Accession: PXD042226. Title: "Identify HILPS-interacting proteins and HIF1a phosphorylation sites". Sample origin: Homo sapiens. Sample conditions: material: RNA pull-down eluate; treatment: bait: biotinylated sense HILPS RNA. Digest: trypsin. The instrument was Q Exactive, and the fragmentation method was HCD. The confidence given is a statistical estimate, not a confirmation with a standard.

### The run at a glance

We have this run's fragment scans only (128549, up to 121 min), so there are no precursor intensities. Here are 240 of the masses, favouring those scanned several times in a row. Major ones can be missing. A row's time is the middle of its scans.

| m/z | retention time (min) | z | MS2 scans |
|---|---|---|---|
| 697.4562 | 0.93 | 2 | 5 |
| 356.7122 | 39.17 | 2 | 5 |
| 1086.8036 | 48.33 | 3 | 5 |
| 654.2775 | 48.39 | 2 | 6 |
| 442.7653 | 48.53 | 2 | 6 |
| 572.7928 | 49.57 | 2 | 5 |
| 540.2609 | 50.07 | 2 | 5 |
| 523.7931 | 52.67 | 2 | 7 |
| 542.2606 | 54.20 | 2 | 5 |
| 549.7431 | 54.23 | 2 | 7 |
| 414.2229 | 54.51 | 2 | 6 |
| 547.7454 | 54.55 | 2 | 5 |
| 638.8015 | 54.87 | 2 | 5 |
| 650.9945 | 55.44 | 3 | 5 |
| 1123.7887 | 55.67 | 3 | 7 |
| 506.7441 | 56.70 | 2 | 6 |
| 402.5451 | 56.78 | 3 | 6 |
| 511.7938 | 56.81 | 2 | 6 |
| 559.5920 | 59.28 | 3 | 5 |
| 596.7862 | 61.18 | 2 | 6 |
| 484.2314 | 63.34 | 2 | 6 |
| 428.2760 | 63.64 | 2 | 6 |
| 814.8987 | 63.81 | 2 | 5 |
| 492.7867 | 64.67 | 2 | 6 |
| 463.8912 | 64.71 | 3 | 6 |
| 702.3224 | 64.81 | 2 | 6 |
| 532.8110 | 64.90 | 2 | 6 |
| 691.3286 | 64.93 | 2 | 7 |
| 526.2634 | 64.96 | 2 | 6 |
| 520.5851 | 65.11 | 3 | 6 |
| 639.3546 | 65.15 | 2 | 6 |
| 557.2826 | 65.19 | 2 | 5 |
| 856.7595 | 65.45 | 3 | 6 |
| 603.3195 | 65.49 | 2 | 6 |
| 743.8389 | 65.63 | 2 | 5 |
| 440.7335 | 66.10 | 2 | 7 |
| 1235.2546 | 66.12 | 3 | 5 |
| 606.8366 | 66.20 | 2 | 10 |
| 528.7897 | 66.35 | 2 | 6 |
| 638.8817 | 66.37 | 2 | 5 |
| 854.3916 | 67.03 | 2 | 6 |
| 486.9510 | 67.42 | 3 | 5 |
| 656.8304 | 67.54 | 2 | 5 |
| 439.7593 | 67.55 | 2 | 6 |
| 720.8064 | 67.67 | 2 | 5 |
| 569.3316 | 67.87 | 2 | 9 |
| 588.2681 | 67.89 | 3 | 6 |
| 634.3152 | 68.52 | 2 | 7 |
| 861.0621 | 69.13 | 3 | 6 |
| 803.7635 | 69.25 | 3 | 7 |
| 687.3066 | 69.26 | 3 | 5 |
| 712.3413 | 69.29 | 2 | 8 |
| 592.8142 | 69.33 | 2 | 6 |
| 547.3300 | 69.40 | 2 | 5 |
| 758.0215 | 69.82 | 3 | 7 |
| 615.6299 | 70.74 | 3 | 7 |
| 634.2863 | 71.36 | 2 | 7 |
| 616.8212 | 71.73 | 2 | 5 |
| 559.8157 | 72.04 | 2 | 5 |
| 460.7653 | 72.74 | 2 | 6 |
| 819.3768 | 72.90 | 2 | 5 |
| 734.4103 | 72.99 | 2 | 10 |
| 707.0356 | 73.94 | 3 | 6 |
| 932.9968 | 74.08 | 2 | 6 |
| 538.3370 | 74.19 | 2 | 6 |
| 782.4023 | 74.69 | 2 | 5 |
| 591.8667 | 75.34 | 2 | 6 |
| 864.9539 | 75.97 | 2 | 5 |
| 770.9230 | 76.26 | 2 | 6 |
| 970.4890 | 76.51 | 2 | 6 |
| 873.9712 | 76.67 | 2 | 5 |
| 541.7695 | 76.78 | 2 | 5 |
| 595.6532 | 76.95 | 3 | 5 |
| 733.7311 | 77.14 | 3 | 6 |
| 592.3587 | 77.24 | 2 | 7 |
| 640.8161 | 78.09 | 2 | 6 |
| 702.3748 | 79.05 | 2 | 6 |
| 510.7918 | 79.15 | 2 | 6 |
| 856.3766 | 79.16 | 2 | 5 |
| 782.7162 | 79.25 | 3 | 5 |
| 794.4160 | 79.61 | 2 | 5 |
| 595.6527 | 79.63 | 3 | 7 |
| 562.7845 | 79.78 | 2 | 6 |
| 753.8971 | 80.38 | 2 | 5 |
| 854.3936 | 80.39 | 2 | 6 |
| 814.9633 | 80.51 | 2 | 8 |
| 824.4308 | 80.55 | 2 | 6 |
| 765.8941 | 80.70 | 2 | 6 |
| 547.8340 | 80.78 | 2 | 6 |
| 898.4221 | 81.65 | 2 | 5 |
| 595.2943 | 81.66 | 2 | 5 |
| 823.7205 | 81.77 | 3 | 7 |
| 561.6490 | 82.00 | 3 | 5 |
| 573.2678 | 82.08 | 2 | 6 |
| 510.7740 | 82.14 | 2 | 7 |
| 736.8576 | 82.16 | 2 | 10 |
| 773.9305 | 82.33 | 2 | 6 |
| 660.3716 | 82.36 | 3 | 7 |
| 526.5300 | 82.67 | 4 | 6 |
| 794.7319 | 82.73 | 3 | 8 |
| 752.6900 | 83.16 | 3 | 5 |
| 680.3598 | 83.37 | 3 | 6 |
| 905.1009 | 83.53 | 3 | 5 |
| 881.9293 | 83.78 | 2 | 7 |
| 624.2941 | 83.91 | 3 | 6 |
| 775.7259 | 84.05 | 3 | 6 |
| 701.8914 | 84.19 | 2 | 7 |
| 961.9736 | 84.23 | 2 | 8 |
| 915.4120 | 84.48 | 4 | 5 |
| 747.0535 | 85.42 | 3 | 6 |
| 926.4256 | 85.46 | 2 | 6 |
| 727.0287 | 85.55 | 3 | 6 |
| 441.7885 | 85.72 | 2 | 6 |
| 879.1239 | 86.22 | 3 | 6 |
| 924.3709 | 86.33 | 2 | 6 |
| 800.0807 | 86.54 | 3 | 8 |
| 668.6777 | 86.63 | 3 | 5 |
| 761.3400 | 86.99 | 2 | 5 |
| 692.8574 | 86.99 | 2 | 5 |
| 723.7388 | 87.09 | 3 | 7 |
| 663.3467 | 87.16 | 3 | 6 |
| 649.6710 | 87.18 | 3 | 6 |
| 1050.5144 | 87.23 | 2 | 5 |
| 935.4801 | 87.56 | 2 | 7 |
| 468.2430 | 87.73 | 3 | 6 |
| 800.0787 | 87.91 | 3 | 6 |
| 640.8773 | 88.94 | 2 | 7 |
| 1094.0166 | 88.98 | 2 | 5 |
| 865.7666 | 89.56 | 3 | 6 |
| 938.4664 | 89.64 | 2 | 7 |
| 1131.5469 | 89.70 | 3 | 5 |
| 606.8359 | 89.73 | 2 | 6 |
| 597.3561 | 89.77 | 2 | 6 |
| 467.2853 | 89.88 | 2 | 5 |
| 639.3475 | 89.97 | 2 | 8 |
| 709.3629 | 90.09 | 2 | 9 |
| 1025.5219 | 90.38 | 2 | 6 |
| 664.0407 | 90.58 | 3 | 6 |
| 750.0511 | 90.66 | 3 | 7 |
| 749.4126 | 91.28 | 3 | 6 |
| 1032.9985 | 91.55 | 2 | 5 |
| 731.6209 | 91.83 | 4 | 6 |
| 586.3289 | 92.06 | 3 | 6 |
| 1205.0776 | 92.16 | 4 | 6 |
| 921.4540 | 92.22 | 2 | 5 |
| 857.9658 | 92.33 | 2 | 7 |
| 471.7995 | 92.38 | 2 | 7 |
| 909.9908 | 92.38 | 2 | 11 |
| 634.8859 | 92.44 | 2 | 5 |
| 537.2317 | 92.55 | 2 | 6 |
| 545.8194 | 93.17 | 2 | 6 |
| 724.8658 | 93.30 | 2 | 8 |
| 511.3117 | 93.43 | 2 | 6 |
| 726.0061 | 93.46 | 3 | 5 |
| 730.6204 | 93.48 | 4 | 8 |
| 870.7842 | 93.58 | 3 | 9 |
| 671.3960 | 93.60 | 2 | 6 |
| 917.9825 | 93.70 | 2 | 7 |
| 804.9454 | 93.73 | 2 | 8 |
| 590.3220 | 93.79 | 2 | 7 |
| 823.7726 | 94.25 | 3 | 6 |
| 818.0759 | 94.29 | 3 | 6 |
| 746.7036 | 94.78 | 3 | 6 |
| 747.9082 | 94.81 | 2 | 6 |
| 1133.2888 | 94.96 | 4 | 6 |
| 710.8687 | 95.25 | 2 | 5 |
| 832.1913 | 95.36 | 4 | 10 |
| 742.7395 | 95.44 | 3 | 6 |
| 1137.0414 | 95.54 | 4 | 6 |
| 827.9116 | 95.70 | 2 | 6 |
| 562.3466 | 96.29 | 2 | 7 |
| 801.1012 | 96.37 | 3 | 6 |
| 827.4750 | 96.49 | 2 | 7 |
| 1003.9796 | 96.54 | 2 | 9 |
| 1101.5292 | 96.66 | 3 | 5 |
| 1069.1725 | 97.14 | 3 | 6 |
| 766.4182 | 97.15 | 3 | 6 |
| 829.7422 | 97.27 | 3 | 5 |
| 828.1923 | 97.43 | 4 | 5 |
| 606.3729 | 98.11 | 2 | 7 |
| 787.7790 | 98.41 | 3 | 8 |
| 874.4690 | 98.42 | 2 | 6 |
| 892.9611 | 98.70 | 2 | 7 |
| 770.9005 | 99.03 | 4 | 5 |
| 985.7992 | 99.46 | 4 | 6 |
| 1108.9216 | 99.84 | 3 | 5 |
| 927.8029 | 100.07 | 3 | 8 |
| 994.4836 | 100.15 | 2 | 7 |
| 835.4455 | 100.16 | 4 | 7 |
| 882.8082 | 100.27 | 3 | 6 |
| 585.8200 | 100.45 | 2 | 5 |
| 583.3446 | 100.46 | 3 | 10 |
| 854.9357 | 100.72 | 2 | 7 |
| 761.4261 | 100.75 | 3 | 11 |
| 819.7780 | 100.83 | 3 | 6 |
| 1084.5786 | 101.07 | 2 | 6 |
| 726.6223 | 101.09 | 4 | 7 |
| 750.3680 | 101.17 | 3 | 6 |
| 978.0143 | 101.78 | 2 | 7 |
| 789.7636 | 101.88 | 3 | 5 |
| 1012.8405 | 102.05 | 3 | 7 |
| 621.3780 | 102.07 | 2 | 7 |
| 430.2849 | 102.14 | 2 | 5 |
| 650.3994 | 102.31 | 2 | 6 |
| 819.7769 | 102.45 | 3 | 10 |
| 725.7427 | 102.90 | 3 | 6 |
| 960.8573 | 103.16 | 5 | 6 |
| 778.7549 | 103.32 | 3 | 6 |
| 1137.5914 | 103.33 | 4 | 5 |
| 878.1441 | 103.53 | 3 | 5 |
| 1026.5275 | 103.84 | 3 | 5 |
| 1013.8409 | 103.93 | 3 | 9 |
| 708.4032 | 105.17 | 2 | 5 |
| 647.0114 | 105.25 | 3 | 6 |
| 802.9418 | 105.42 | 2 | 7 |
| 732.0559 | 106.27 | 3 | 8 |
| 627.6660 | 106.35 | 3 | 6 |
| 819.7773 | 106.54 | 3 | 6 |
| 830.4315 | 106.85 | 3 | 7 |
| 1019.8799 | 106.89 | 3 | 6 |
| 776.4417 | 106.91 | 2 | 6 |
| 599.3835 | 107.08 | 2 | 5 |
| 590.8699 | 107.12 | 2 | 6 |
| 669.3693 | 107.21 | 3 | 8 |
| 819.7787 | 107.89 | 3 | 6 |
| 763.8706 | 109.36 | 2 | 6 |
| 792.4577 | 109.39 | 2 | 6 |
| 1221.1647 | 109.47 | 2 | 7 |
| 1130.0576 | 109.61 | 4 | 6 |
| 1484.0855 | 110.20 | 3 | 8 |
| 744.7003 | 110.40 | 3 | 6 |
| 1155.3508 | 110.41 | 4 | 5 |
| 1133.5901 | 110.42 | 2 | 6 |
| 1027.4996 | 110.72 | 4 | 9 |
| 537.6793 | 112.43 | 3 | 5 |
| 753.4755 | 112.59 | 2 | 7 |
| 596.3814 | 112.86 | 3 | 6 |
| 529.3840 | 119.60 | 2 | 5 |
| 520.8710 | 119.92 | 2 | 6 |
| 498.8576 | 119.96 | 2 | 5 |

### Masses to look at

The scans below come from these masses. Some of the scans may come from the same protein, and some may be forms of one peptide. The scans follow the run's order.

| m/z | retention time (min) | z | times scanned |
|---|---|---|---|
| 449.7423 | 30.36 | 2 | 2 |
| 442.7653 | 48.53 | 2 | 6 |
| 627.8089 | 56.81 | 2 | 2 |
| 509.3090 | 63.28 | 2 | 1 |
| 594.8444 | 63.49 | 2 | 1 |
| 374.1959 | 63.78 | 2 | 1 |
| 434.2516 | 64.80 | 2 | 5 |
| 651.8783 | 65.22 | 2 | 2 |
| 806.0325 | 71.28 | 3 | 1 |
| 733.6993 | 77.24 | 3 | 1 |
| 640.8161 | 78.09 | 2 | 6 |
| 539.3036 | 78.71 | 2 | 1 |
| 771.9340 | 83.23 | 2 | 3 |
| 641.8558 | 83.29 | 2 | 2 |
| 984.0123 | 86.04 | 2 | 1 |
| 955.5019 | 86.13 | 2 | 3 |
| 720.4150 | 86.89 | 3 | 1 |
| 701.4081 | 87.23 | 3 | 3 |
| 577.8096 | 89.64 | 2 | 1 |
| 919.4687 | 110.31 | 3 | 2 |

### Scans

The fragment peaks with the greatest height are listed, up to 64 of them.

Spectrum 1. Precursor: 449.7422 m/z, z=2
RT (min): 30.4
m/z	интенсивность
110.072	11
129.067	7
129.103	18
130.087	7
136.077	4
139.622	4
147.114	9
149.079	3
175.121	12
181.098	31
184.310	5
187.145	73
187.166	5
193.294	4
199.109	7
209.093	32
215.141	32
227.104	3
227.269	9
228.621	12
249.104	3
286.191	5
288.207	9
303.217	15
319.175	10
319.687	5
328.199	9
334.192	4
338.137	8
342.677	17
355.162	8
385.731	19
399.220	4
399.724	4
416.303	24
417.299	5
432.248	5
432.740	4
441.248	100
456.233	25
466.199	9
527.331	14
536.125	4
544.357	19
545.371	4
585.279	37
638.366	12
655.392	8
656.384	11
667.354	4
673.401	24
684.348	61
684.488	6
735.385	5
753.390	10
Putative peptide: TLVEHSGR - high
From: F-box/WD repeat-containing protein 11 (FBXW11, Q9UKB1) (or a close relative)
Labelled peaks: 110.072 imm(H), 175.121 y1, 187.145 a2, 215.141 b2, 228.621 y4^2, 319.175 y3, 342.677 y6^2, 399.220 y7^2, 456.233 y4, 585.279 y5, 684.348 y6

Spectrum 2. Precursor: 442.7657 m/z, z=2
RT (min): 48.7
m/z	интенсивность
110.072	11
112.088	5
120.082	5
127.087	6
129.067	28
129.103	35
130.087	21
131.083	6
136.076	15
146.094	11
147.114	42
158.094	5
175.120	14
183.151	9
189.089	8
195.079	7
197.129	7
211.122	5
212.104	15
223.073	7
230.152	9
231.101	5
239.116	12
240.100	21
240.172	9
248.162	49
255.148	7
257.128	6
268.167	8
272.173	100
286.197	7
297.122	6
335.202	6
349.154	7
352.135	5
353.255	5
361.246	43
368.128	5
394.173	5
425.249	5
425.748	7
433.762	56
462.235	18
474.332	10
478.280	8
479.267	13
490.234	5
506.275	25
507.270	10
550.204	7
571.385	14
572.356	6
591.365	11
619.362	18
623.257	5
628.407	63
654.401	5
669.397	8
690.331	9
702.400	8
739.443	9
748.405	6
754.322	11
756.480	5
Putative peptide: QQGPILTK - high
From: a variant or close relative of Interleukin enhancer-binding factor 3 (ILF3, Q12906)
Labelled peaks: 129.103 y1-H2O, 130.087 y1-NH3, 147.114 y1, 230.152 y2-H2O, 239.116 b2-H2O, 240.100 b2-NH3, 248.162 y2, 257.128 b2, 268.167 internal-GPI, 286.197 y5^2, 297.122 b3-NH3, 361.246 y3, 394.173 b4-NH3, 433.762 parent-H2O^2, 474.332 y4, 506.275 b5-H2O, 571.385 y5, 619.362 b6-H2O, 628.407 y6, 739.443 y7-NH3

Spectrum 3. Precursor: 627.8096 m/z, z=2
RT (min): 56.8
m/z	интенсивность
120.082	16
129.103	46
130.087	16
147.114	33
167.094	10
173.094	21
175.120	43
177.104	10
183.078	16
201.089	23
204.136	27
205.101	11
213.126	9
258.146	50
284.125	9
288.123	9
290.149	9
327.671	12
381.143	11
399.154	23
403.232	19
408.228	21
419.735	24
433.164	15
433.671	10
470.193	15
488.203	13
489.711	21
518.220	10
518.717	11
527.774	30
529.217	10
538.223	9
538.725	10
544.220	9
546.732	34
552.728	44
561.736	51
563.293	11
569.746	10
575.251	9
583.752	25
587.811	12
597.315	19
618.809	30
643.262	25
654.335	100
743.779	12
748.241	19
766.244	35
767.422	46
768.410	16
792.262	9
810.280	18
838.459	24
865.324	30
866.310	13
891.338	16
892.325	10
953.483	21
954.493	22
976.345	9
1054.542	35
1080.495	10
Putative peptide: EATDAIGH[Carbamidomethyl]LDR - fairly high
From: Interleukin enhancer-binding factor 3 (ILF3, Q12906)
Labelled peaks: 173.094 a2, 175.120 y1, 183.078 b2-H2O, 201.089 b2, 284.125 b3-H2O, 288.123 internal-ATD, 290.149 y2, 327.671 y5^2, 399.154 b4-H2O, 403.232 y3, 419.735 y7^2, 470.193 b5-H2O, 488.203 b5, 527.774 y9^2, 563.293 y10^2, 597.315 y4, 618.809 parent-H2O^2, 654.335 y5, 767.422 y6, 838.459 y7, 953.483 y8, 954.493 y8 M+1, 1054.542 y9, 1080.495 b10

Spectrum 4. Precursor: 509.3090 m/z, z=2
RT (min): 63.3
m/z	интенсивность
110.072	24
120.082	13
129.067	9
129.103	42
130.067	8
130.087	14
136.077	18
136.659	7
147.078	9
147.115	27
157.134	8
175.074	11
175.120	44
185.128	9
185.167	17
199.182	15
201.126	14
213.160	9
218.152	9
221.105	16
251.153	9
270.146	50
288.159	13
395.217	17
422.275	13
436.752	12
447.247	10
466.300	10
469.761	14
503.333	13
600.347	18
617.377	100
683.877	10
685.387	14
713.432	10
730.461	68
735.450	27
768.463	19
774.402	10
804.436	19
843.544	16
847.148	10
Putative peptide: SSLINSLKR - high
From: Guanine nucleotide-binding protein-like 3-like protein (GNL3L, Q9NVN8)
Labelled peaks: 147.078 a2, 175.074 b2, 175.120 y1, 201.126 internal-SL, 270.146 b3-H2O, 288.159 b3, 422.275 y7^2, 503.333 y4, 600.347 y5-NH3, 617.377 y5, 713.432 y6-NH3, 730.461 y6, 843.544 y7

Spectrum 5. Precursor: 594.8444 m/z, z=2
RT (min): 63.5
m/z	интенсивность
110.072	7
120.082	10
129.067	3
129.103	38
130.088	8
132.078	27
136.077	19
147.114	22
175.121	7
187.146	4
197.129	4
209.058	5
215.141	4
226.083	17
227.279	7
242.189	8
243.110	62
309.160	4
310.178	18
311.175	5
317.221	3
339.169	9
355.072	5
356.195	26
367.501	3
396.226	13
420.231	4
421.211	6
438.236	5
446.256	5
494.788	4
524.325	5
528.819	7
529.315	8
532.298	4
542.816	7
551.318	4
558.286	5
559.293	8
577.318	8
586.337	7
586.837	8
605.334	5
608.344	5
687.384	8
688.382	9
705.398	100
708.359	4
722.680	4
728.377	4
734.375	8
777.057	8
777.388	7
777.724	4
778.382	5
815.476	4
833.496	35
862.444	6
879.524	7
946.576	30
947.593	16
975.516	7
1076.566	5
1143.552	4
Putative peptide: NQLKPGLQYK - high
From: Interleukin enhancer-binding factor 3 (ILF3, Q12906)
Labelled peaks: 129.103 y1-H2O, 130.088 y1-NH3, 136.077 imm(Y), 147.114 y1, 226.083 b2-NH3, 242.189 internal-LK, 243.110 b2, 310.178 y2, 311.175 b6-NH3^2, 339.169 b3-NH3, 356.195 b3, 396.226 internal-PGLQ, 421.211 y3-NH3, 438.236 y3, 551.318 y4, 559.293 internal-PGLQY, 586.337 parent-NH3^2, 586.837 parent-NH3^2 M+1, 608.344 y5, 705.398 y6, 833.496 y7, 946.576 y8

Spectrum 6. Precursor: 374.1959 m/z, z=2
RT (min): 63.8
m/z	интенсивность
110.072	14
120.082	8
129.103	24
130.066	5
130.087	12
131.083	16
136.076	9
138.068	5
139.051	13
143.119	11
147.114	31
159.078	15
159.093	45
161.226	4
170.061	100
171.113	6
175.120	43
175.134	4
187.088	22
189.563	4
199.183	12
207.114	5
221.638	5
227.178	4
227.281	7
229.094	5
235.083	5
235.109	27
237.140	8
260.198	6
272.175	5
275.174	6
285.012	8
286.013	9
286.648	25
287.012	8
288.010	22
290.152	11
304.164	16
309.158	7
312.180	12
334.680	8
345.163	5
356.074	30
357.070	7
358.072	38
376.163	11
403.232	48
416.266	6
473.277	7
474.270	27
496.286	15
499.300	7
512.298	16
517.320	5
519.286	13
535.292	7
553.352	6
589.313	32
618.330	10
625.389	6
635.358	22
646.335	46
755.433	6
Putative peptide: none found

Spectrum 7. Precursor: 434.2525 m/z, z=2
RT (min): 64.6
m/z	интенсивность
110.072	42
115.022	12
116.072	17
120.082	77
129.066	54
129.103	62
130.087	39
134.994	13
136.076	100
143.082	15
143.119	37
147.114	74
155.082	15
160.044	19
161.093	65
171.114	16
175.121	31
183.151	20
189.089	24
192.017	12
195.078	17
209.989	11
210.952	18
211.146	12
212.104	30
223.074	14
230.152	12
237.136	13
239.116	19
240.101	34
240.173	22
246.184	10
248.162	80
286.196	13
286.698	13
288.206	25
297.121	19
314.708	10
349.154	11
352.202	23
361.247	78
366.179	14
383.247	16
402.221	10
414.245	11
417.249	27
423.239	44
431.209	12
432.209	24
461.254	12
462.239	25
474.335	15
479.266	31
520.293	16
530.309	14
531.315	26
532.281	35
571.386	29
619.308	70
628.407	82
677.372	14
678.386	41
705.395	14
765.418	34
Compared with scan 2, the neutral mass is about 17.03 Da lighter. Shared peaks include scan 2's y1, y2, y3, y4, y5, y5^2 and y6. Shifted by that mass: scan 2's b2 to 240.101.
Putative peptide: [Gln->pyro-Glu]-QQGPILTK - high
From: a variant or close relative of Interleukin enhancer-binding factor 3 (ILF3, Q12906)
Labelled peaks: 129.103 y1-H2O, 130.087 y1-NH3, 147.114 y1, 212.104 a2, 223.074 b2-NH3, 230.152 y2-H2O, 240.101 b2, 248.162 y2, 286.196 y5^2, 297.121 b3, 314.708 y6^2, 361.247 y3, 474.335 y4, 571.386 y5, 628.407 y6
Likely interfering peptide: THLAPYSDELR/3 at m/z 434.56, with 175.121 y1, 239.116 b2, 288.206 y2, 352.202 b3, 417.249 y3, 423.239 b4, 520.293 b5, 619.308 y5

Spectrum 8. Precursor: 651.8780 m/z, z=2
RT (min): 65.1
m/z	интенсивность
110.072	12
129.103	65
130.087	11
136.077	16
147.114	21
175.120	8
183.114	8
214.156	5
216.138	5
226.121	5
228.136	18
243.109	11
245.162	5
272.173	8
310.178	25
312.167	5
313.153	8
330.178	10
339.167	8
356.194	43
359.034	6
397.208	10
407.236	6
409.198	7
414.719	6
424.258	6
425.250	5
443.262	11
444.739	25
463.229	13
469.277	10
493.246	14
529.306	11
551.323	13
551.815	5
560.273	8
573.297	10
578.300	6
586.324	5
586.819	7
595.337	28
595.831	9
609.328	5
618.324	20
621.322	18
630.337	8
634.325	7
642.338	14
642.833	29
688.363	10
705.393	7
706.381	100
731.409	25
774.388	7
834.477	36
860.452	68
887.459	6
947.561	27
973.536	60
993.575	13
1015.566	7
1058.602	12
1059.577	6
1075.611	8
Compared with scan 5, the neutral mass is about 114.07 Da heavier. Shared peaks include that scan's y1 and y2. Shifted by that mass: that scan's y7 to 947.561 (y8 here).
Putative peptide: LNQLKPGLQ[Deamidated]YK - fairly high
From: Interleukin enhancer-binding factor 3 (ILF3, Q12906)
Labelled peaks: 129.103 y1-H2O, 130.087 y1-NH3, 136.077 imm(Y), 147.114 y1, 228.136 b2, 310.178 y2, 339.167 b3-NH3, 356.194 b3, 397.208 internal-PGLQ[Deamidated], 424.258 b8-NH3^2, 469.277 b4, 560.273 internal-PGLQ[Deamidated]Y, 586.819 y10-NH3^2, 595.337 y10^2, 609.328 y5, 706.381 y6, 834.477 y7, 947.561 y8, 993.575 b9, 1058.602 y9-NH3, 1075.611 y9

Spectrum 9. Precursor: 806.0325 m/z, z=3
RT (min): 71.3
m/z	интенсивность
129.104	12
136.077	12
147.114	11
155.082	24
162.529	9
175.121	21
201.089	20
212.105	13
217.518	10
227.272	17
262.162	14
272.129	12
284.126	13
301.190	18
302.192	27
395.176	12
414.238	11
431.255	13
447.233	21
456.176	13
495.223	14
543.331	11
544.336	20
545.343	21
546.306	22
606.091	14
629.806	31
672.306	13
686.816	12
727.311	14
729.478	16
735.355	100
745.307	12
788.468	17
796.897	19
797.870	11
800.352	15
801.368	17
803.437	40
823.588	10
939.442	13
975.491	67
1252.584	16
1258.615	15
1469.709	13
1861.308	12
Putative peptide: EAAEAESGMAPGGPGEGDGSLVNASR - fairly high
From: Isoform 2 of ATP-dependent RNA helicase DHX30 (DHX30, Q7L2E3-2)
Labelled peaks: 155.082 internal-PG, 175.121 y1, 201.089 b2, 212.105 internal-PGG, 272.129 b3, 284.126 internal-PGE, 414.238 internal-SLVN, 447.233 y4, 456.176 internal-PGEGD, 495.223 internal-PGGPGE, 546.306 y5, 629.806 y13^2, 686.816 y15^2, 735.355 y16^2, 745.307 b8, 800.352 parent-NH3^3, 803.437 y8, 975.491 y10, 1258.615 y13, 1469.709 y16

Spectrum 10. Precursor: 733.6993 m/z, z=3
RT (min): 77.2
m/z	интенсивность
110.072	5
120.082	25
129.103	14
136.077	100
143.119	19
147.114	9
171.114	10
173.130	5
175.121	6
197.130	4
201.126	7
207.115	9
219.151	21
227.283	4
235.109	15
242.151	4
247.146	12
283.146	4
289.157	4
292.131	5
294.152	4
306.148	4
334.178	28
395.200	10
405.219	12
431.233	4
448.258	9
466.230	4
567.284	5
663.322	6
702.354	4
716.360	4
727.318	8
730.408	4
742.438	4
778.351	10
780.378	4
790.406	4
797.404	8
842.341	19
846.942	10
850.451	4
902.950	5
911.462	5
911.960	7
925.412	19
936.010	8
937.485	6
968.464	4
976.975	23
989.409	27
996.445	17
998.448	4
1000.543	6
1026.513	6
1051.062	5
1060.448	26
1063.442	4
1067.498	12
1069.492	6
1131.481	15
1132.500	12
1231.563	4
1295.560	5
Putative peptide: FVMEVEVDGQKFQ[Deamidated]GAGSNKK - medium; else FVMEVEVDGQKFQGAGSN[Deamidated]KK - very low
The site of the modification is ambiguous.
From: Interleukin enhancer-binding factor 3 (ILF3, Q12906)
Labelled peaks, assuming the first: 120.082 imm(F), 129.103 y1-H2O, 147.114 y1, 219.151 a2, 247.146 b2, 405.219 internal-KFQ[Deamidated], 790.406 y8, 797.404 y15^2, 846.942 y16^2, 902.950 y17-NH3^2, 911.462 y17^2, 911.960 y17^2 M+1, 937.485 y9, 968.464 y18-NH3^2, 976.975 y18^2, 1026.513 y19^2

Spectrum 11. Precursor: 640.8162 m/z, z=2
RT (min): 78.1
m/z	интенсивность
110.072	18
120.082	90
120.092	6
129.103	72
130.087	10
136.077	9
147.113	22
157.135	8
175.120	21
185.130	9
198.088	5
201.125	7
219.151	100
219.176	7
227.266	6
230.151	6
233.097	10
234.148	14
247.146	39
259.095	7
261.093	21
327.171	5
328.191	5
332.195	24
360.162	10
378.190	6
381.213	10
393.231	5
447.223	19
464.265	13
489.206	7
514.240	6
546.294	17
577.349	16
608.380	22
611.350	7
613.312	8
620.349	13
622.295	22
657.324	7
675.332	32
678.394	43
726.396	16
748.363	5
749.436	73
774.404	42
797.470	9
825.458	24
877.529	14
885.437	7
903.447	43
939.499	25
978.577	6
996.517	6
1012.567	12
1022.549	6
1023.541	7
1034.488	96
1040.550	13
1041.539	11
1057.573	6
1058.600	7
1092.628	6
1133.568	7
Putative peptide: FVMEVEVDGQK - high
From: Interleukin enhancer-binding factor 3 (ILF3, Q12906) (or a close relative)
Labelled peaks: 120.082 imm(F), 129.103 y1-H2O, 130.087 y1-NH3, 147.113 y1, 219.151 a2, 233.097 internal-ME-CO, 247.146 b2, 261.093 internal-ME, 328.191 internal-VEV, 332.195 y3, 360.162 internal-VME, 378.190 b3, 447.223 y4, 489.206 internal-MEVE, 546.294 y5, 657.324 y6-H2O, 675.332 y6, 774.404 y7, 885.437 y8-H2O, 903.447 y8, 1034.488 y9, 1133.568 y10

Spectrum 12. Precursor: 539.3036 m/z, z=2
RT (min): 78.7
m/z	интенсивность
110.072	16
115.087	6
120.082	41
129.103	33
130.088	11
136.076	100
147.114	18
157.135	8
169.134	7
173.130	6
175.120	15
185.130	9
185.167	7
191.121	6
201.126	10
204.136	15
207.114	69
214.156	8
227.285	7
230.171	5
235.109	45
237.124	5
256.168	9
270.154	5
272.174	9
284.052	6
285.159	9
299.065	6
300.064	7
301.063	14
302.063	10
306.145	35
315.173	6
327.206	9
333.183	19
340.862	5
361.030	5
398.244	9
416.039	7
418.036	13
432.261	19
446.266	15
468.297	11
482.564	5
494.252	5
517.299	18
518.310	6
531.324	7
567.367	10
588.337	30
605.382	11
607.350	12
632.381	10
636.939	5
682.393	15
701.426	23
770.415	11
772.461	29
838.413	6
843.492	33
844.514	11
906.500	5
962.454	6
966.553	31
Putative peptide: AYAALAALE[Carbamidomethyl]K - medium
From: Interleukin enhancer-binding factor 3 (ILF3, Q12906), if the peptide is right
Labelled peaks: 129.103 y1-H2O, 130.088 y1-NH3, 136.076 imm(Y), 147.114 y1, 157.135 internal-AL-CO, 185.130 internal-AL, 207.114 a2, 235.109 b2, 256.168 internal-AAL, 306.145 b3, 315.173 y2-H2O, 327.206 internal-AALA, 333.183 y2, 446.266 y3, 517.299 y4, 588.337 y5, 701.426 y6, 772.461 y7, 843.492 y8

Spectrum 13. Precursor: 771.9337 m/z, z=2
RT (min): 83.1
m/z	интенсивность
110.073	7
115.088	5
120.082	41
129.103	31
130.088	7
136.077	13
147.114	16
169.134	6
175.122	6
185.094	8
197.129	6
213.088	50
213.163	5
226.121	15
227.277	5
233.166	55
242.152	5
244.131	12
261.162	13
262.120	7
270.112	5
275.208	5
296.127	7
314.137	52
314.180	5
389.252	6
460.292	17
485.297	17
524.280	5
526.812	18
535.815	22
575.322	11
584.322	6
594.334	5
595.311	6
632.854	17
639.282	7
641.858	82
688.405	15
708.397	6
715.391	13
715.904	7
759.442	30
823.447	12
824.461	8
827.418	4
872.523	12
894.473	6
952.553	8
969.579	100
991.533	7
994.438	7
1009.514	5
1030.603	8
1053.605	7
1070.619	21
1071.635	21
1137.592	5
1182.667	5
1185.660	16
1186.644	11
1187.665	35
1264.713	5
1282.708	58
Putative peptide: LFPDTPLALDANKK - high
From: Interleukin enhancer-binding factor 3 (ILF3, Q12906)
Labelled peaks: 120.082 imm(F), 129.103 y1-H2O, 130.088 y1-NH3, 147.114 y1, 185.094 internal-PD-CO, 213.088 internal-PD, 233.166 a2, 261.162 b2, 275.208 y2, 296.127 internal-PDT-H2O, 314.137 internal-PDT, 389.252 y3, 460.292 y4, 485.297 y9^2, 526.812 y10-H2O^2, 535.815 y10^2, 575.322 y5, 584.322 y11-H2O^2, 595.311 internal-PDTPLA, 632.854 y12-H2O^2, 641.858 y12^2, 688.405 y6, 715.391 y13^2, 759.442 y7, 872.523 y8, 952.553 y9-NH3, 969.579 y9, 1053.605 y10-NH3, 1070.619 y10, 1185.660 y11, 1264.713 y12-H2O, 1282.708 y12

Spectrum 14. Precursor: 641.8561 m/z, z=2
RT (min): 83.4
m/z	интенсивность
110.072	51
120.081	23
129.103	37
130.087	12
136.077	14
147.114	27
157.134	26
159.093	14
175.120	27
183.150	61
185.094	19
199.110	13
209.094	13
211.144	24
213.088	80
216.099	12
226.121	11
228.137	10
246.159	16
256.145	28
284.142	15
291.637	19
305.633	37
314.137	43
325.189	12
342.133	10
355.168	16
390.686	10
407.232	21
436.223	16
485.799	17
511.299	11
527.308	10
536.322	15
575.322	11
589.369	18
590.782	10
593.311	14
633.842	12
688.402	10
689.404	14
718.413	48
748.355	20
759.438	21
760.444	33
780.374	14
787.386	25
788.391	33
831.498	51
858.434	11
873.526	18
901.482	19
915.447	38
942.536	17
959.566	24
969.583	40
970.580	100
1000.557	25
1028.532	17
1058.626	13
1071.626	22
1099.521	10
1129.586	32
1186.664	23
Against scan 13, this peptide measures about 260.16 Da lighter. Recurring here: that scan's y1, y5, y6, y7 and y9.
Putative peptide: PDTPLALDANKK - high
From: Interleukin enhancer-binding factor 3 (ILF3, Q12906)
Labelled peaks: 129.103 y1-H2O, 130.087 y1-NH3, 147.114 y1, 185.094 a2, 213.088 b2, 314.137 b3, 527.308 y10-NH3^2, 575.322 y5, 688.402 y6, 759.438 y7, 969.583 y9

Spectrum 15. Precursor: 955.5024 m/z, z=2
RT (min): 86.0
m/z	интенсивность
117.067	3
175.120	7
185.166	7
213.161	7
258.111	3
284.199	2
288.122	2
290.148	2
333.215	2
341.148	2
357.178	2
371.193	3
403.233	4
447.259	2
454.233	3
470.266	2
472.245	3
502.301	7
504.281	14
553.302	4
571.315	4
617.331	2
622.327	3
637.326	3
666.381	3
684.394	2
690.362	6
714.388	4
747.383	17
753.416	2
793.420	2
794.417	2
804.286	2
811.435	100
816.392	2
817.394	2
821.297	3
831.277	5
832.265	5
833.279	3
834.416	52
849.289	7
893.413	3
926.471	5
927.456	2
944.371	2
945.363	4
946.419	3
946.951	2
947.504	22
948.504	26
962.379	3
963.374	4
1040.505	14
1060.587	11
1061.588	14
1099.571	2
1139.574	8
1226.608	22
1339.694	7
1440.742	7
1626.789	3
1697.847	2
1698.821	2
Putative peptide: VLAGETLSVNDPPDVLDR - high
From: Interleukin enhancer-binding factor 3 (ILF3, Q12906)
Labelled peaks: 175.120 y1, 185.166 a2, 213.161 b2, 258.111 internal-AGE, 284.199 b3, 288.122 internal-GET, 290.148 y2, 371.193 internal-LAGE, 403.233 y3, 470.266 b5, 502.301 y4, 553.302 b6-H2O, 571.315 b6, 617.331 y5, 637.326 internal-PPDVLD, 666.381 b7-H2O, 684.394 b7, 714.388 y6, 753.416 b8-H2O, 793.420 y7-H2O, 794.417 y7-H2O M+1, 811.435 y7, 926.471 y8, 1040.505 y9, 1099.571 b11, 1139.574 y10, 1226.608 y11, 1339.694 y12, 1440.742 y13, 1697.847 y16

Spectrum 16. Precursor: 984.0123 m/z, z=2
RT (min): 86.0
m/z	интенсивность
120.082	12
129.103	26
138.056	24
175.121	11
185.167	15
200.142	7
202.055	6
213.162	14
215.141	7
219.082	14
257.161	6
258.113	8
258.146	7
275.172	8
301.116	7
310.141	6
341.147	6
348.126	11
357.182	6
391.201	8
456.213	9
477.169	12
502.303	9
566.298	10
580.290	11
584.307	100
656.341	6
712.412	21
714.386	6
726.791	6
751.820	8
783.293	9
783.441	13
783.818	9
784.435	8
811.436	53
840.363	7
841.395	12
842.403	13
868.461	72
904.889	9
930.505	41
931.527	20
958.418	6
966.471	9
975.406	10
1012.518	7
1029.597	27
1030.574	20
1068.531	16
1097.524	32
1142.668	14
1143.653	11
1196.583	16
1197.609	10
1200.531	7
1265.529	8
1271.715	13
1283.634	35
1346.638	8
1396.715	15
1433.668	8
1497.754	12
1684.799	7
Against scan 15, this peptide measures about 57.02 Da heavier. Recurring here: that scan's b2, y1, y4, y6 and y7. Shifted by that mass: that scan's y9 to 1097.524, y10 to 1196.583, y11 to 1283.634, y12 to 1396.715, y13 to 1497.754.
Putative peptide: VLAGETLSVND[Carbamidomethyl]PPDVLDR - medium; else VLAGETLSVNDPPD[Carbamidomethyl]VLDR - very low
The site of the modification is ambiguous.
From: Interleukin enhancer-binding factor 3 (ILF3, Q12906), if the peptide is right
Labelled peaks, assuming the first: 175.121 y1, 185.167 a2, 213.162 b2, 258.113 internal-AGE, 310.141 internal-PPD, 502.303 y4, 714.386 y6, 811.436 y7, 842.403 y15^2, 966.471 y8-NH3, 1097.524 y9, 1196.583 y10, 1283.634 y11, 1396.715 y12, 1497.754 y13

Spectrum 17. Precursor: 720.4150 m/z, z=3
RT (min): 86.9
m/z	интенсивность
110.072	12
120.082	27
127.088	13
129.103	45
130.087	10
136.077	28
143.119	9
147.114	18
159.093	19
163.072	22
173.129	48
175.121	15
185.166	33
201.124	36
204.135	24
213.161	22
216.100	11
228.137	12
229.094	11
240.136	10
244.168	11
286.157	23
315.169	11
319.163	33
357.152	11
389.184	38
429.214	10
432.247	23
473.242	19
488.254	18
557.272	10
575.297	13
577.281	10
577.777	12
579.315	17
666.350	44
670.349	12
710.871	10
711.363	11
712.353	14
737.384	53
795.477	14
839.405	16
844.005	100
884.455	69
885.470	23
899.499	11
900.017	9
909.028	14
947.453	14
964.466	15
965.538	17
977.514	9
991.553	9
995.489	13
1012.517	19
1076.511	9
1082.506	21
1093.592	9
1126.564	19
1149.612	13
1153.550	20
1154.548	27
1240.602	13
Putative peptide: NTKEPPLSLTIH[Carbamidomethyl]LTSPVVR - very low
From: Interleukin enhancer-binding factor 3 (ILF3, Q12906), if the peptide is right
Labelled peaks: 110.072 imm(H), 175.121 y1, 216.100 b2, 473.242 b4, 795.477 y14^2, 844.005 y15^2, 885.470 b16-NH3^2, 900.017 y16-NH3^2

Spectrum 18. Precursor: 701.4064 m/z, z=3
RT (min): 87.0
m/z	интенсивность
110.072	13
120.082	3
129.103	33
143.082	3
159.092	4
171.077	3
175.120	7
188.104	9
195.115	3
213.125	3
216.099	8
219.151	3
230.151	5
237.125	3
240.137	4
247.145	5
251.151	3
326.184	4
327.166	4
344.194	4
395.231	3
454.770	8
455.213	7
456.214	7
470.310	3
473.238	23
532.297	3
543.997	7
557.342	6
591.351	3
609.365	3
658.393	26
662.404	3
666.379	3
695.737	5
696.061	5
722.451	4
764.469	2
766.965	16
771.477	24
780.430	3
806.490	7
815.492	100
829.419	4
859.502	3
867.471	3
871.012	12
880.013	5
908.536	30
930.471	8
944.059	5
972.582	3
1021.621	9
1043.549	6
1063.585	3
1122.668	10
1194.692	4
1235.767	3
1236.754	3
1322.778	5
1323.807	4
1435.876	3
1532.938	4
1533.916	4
Putative peptide: NTKEPPLSLTIHLTSPVVR - high
From: Interleukin enhancer-binding factor 3 (ILF3, Q12906)
Labelled peaks: 110.072 imm(H), 175.120 y1, 188.104 a2, 195.115 internal-PP, 216.099 b2, 230.151 internal-TK, 237.125 b4^2, 251.151 internal-IH, 326.184 b3-H2O, 327.166 b3-NH3, 344.194 b3, 395.231 internal-PPLS, 454.770 y8^2, 456.214 b4-NH3, 470.310 y4, 473.238 b4, 532.297 b10-H2O^2, 557.342 y5, 609.365 y11-H2O^2, 658.393 y6, 666.379 b12^2, 695.737 parent-NH3^3, 766.965 y14^2, 771.477 y7, 780.430 b7, 806.490 y15-H2O^2, 815.492 y15^2, 867.471 b8, 871.012 y16-H2O^2, 880.013 y16^2, 908.536 y8, 944.059 y17^2, 1021.621 y9, 1063.585 b10-H2O, 1122.668 y10, 1194.692 b11, 1235.767 y11, 1322.778 y12, 1435.876 y13, 1532.938 y14

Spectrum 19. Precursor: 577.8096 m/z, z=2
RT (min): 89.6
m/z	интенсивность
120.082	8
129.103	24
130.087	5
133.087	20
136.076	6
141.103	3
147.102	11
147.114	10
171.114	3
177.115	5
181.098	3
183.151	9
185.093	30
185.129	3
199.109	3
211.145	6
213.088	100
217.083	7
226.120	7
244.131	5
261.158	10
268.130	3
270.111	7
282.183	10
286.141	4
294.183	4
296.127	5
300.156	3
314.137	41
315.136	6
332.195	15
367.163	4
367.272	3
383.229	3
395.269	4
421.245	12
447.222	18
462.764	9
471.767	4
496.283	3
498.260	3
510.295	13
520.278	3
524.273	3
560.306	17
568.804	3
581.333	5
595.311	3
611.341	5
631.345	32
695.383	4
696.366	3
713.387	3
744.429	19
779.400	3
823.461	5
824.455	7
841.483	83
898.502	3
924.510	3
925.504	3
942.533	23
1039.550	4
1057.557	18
Relative to scan 14, the neutral mass is about 128.09 Da lighter. Shared peaks include that scan's b2, b3 and y1. Shifted by that mass: scan 14's y5 to 447.222 (y4 here), y6 to 560.306 (y5 here), y7 to 631.345 (y6 here), y9 to 841.483 (y8 here).
Putative peptide: PDTPLALDANK - high
From: Interleukin enhancer-binding factor 3 (ILF3, Q12906)
Labelled peaks: 129.103 y1-H2O, 130.087 y1-NH3, 147.114 y1, 171.114 internal-TP-CO, 181.098 internal-TP-H2O, 183.151 internal-PL-CO, 185.093 a2, 185.129 internal-LA, 199.109 internal-TP, 211.145 internal-PL, 213.088 b2, 217.083 internal-DT, 244.131 y2-NH3, 261.158 y2, 282.183 internal-PLA, 286.141 a3, 296.127 b3-H2O, 300.156 internal-ALD, 314.137 b3, 332.195 y3, 383.229 internal-TPLA, 395.269 internal-PLAL, 421.245 y8^2, 447.222 y4, 462.764 y9-H2O^2, 471.767 y9^2, 496.283 a5, 510.295 internal-PLALD, 520.278 y10-H2O^2, 524.273 b5, 560.306 y5, 568.804 parent-H2O^2, 581.333 internal-PLALDA, 595.311 b6, 631.345 y6, 744.429 y7, 824.455 y8-NH3, 841.483 y8, 925.504 y9-NH3, 942.533 y9, 1039.550 y10-H2O, 1057.557 y10

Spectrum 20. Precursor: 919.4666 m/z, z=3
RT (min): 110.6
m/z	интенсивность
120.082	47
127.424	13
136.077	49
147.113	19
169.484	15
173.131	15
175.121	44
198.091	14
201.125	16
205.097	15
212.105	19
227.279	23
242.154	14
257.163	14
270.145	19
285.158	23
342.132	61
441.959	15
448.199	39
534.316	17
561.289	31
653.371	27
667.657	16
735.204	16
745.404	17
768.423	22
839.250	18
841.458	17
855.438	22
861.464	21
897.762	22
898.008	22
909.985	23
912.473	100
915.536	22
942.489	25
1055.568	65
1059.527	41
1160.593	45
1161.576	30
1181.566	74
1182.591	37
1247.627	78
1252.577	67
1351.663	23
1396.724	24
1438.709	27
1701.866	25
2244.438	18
Putative peptide: YFHIPIGNLPEDISTFGSDLFFAR - high
From: DNA polymerase epsilon catalytic subunit A (POLE, Q07864)
Labelled peaks: 120.082 imm(F), 136.077 imm(Y), 173.131 internal-IS-CO, 175.121 y1, 201.125 internal-IS, 205.097 internal-FG, 285.158 internal-IGN, 342.132 internal-PED, 448.199 b3, 561.289 b4, 653.371 y5, 768.423 y6, 855.438 y7, 912.473 y8, 942.489 b8, 1055.568 b9, 1059.527 y9, 1160.593 y10, 1182.591 b21^2, 1247.627 y11, 1396.724 b12

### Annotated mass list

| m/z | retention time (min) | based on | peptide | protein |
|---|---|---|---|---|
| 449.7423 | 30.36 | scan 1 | TLVEHSGR | FBXW11 (or a close relative) |
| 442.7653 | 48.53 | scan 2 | QQGPILTK | a variant or close relative of ILF3 |
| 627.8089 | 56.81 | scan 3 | EATDAIGH[Carbamidomethyl]LDR | ILF3 |
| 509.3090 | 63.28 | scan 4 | SSLINSLKR | GNL3L |
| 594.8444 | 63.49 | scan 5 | NQLKPGLQYK | ILF3 |
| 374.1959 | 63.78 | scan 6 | no label | - |
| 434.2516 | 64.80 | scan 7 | [Gln->pyro-Glu]-QQGPILTK | a variant or close relative of ILF3 |
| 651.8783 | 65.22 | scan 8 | LNQLKPGLQ[Deamidated]YK | ILF3 |
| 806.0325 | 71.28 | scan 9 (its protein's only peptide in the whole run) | EAAEAESGMAPGGPGEGDGSLVNASR | DHX30 (rests on one peptide) |
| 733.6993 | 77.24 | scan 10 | FVMEVEVDGQKFQ[Deamidated]GAGSNKK (site uncertain) | ILF3 |
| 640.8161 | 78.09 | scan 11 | FVMEVEVDGQK | ILF3 (or a close relative) |
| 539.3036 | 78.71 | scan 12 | AYAALAALE[Carbamidomethyl]K (uncertain) | ILF3, if the peptide is right |
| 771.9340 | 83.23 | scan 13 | LFPDTPLALDANKK | ILF3 |
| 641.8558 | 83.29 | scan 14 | PDTPLALDANKK | ILF3 |
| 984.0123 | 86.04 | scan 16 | VLAGETLSVND[Carbamidomethyl]PPDVLDR (uncertain) | ILF3, if the peptide is right |
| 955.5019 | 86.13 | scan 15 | VLAGETLSVNDPPDVLDR | ILF3 |
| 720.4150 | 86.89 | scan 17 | NTKEPPLSLTIH[Carbamidomethyl]LTSPVVR (only a guess) | ILF3, if the peptide is right |
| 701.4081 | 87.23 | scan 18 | NTKEPPLSLTIHLTSPVVR | ILF3 |
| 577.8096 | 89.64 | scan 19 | PDTPLALDANK | ILF3 |
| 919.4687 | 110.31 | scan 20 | YFHIPIGNLPEDISTFGSDLFFAR | POLE |

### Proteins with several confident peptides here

- Scans 2, 3, 5, 7, 8, 10, 11, 13, 14, 15, 18 and 19: 11 peptides of Interleukin enhancer-binding factor 3 (ILF3, Q12906) or of its close relatives. Scans 12, 16 and 17 may belong here too.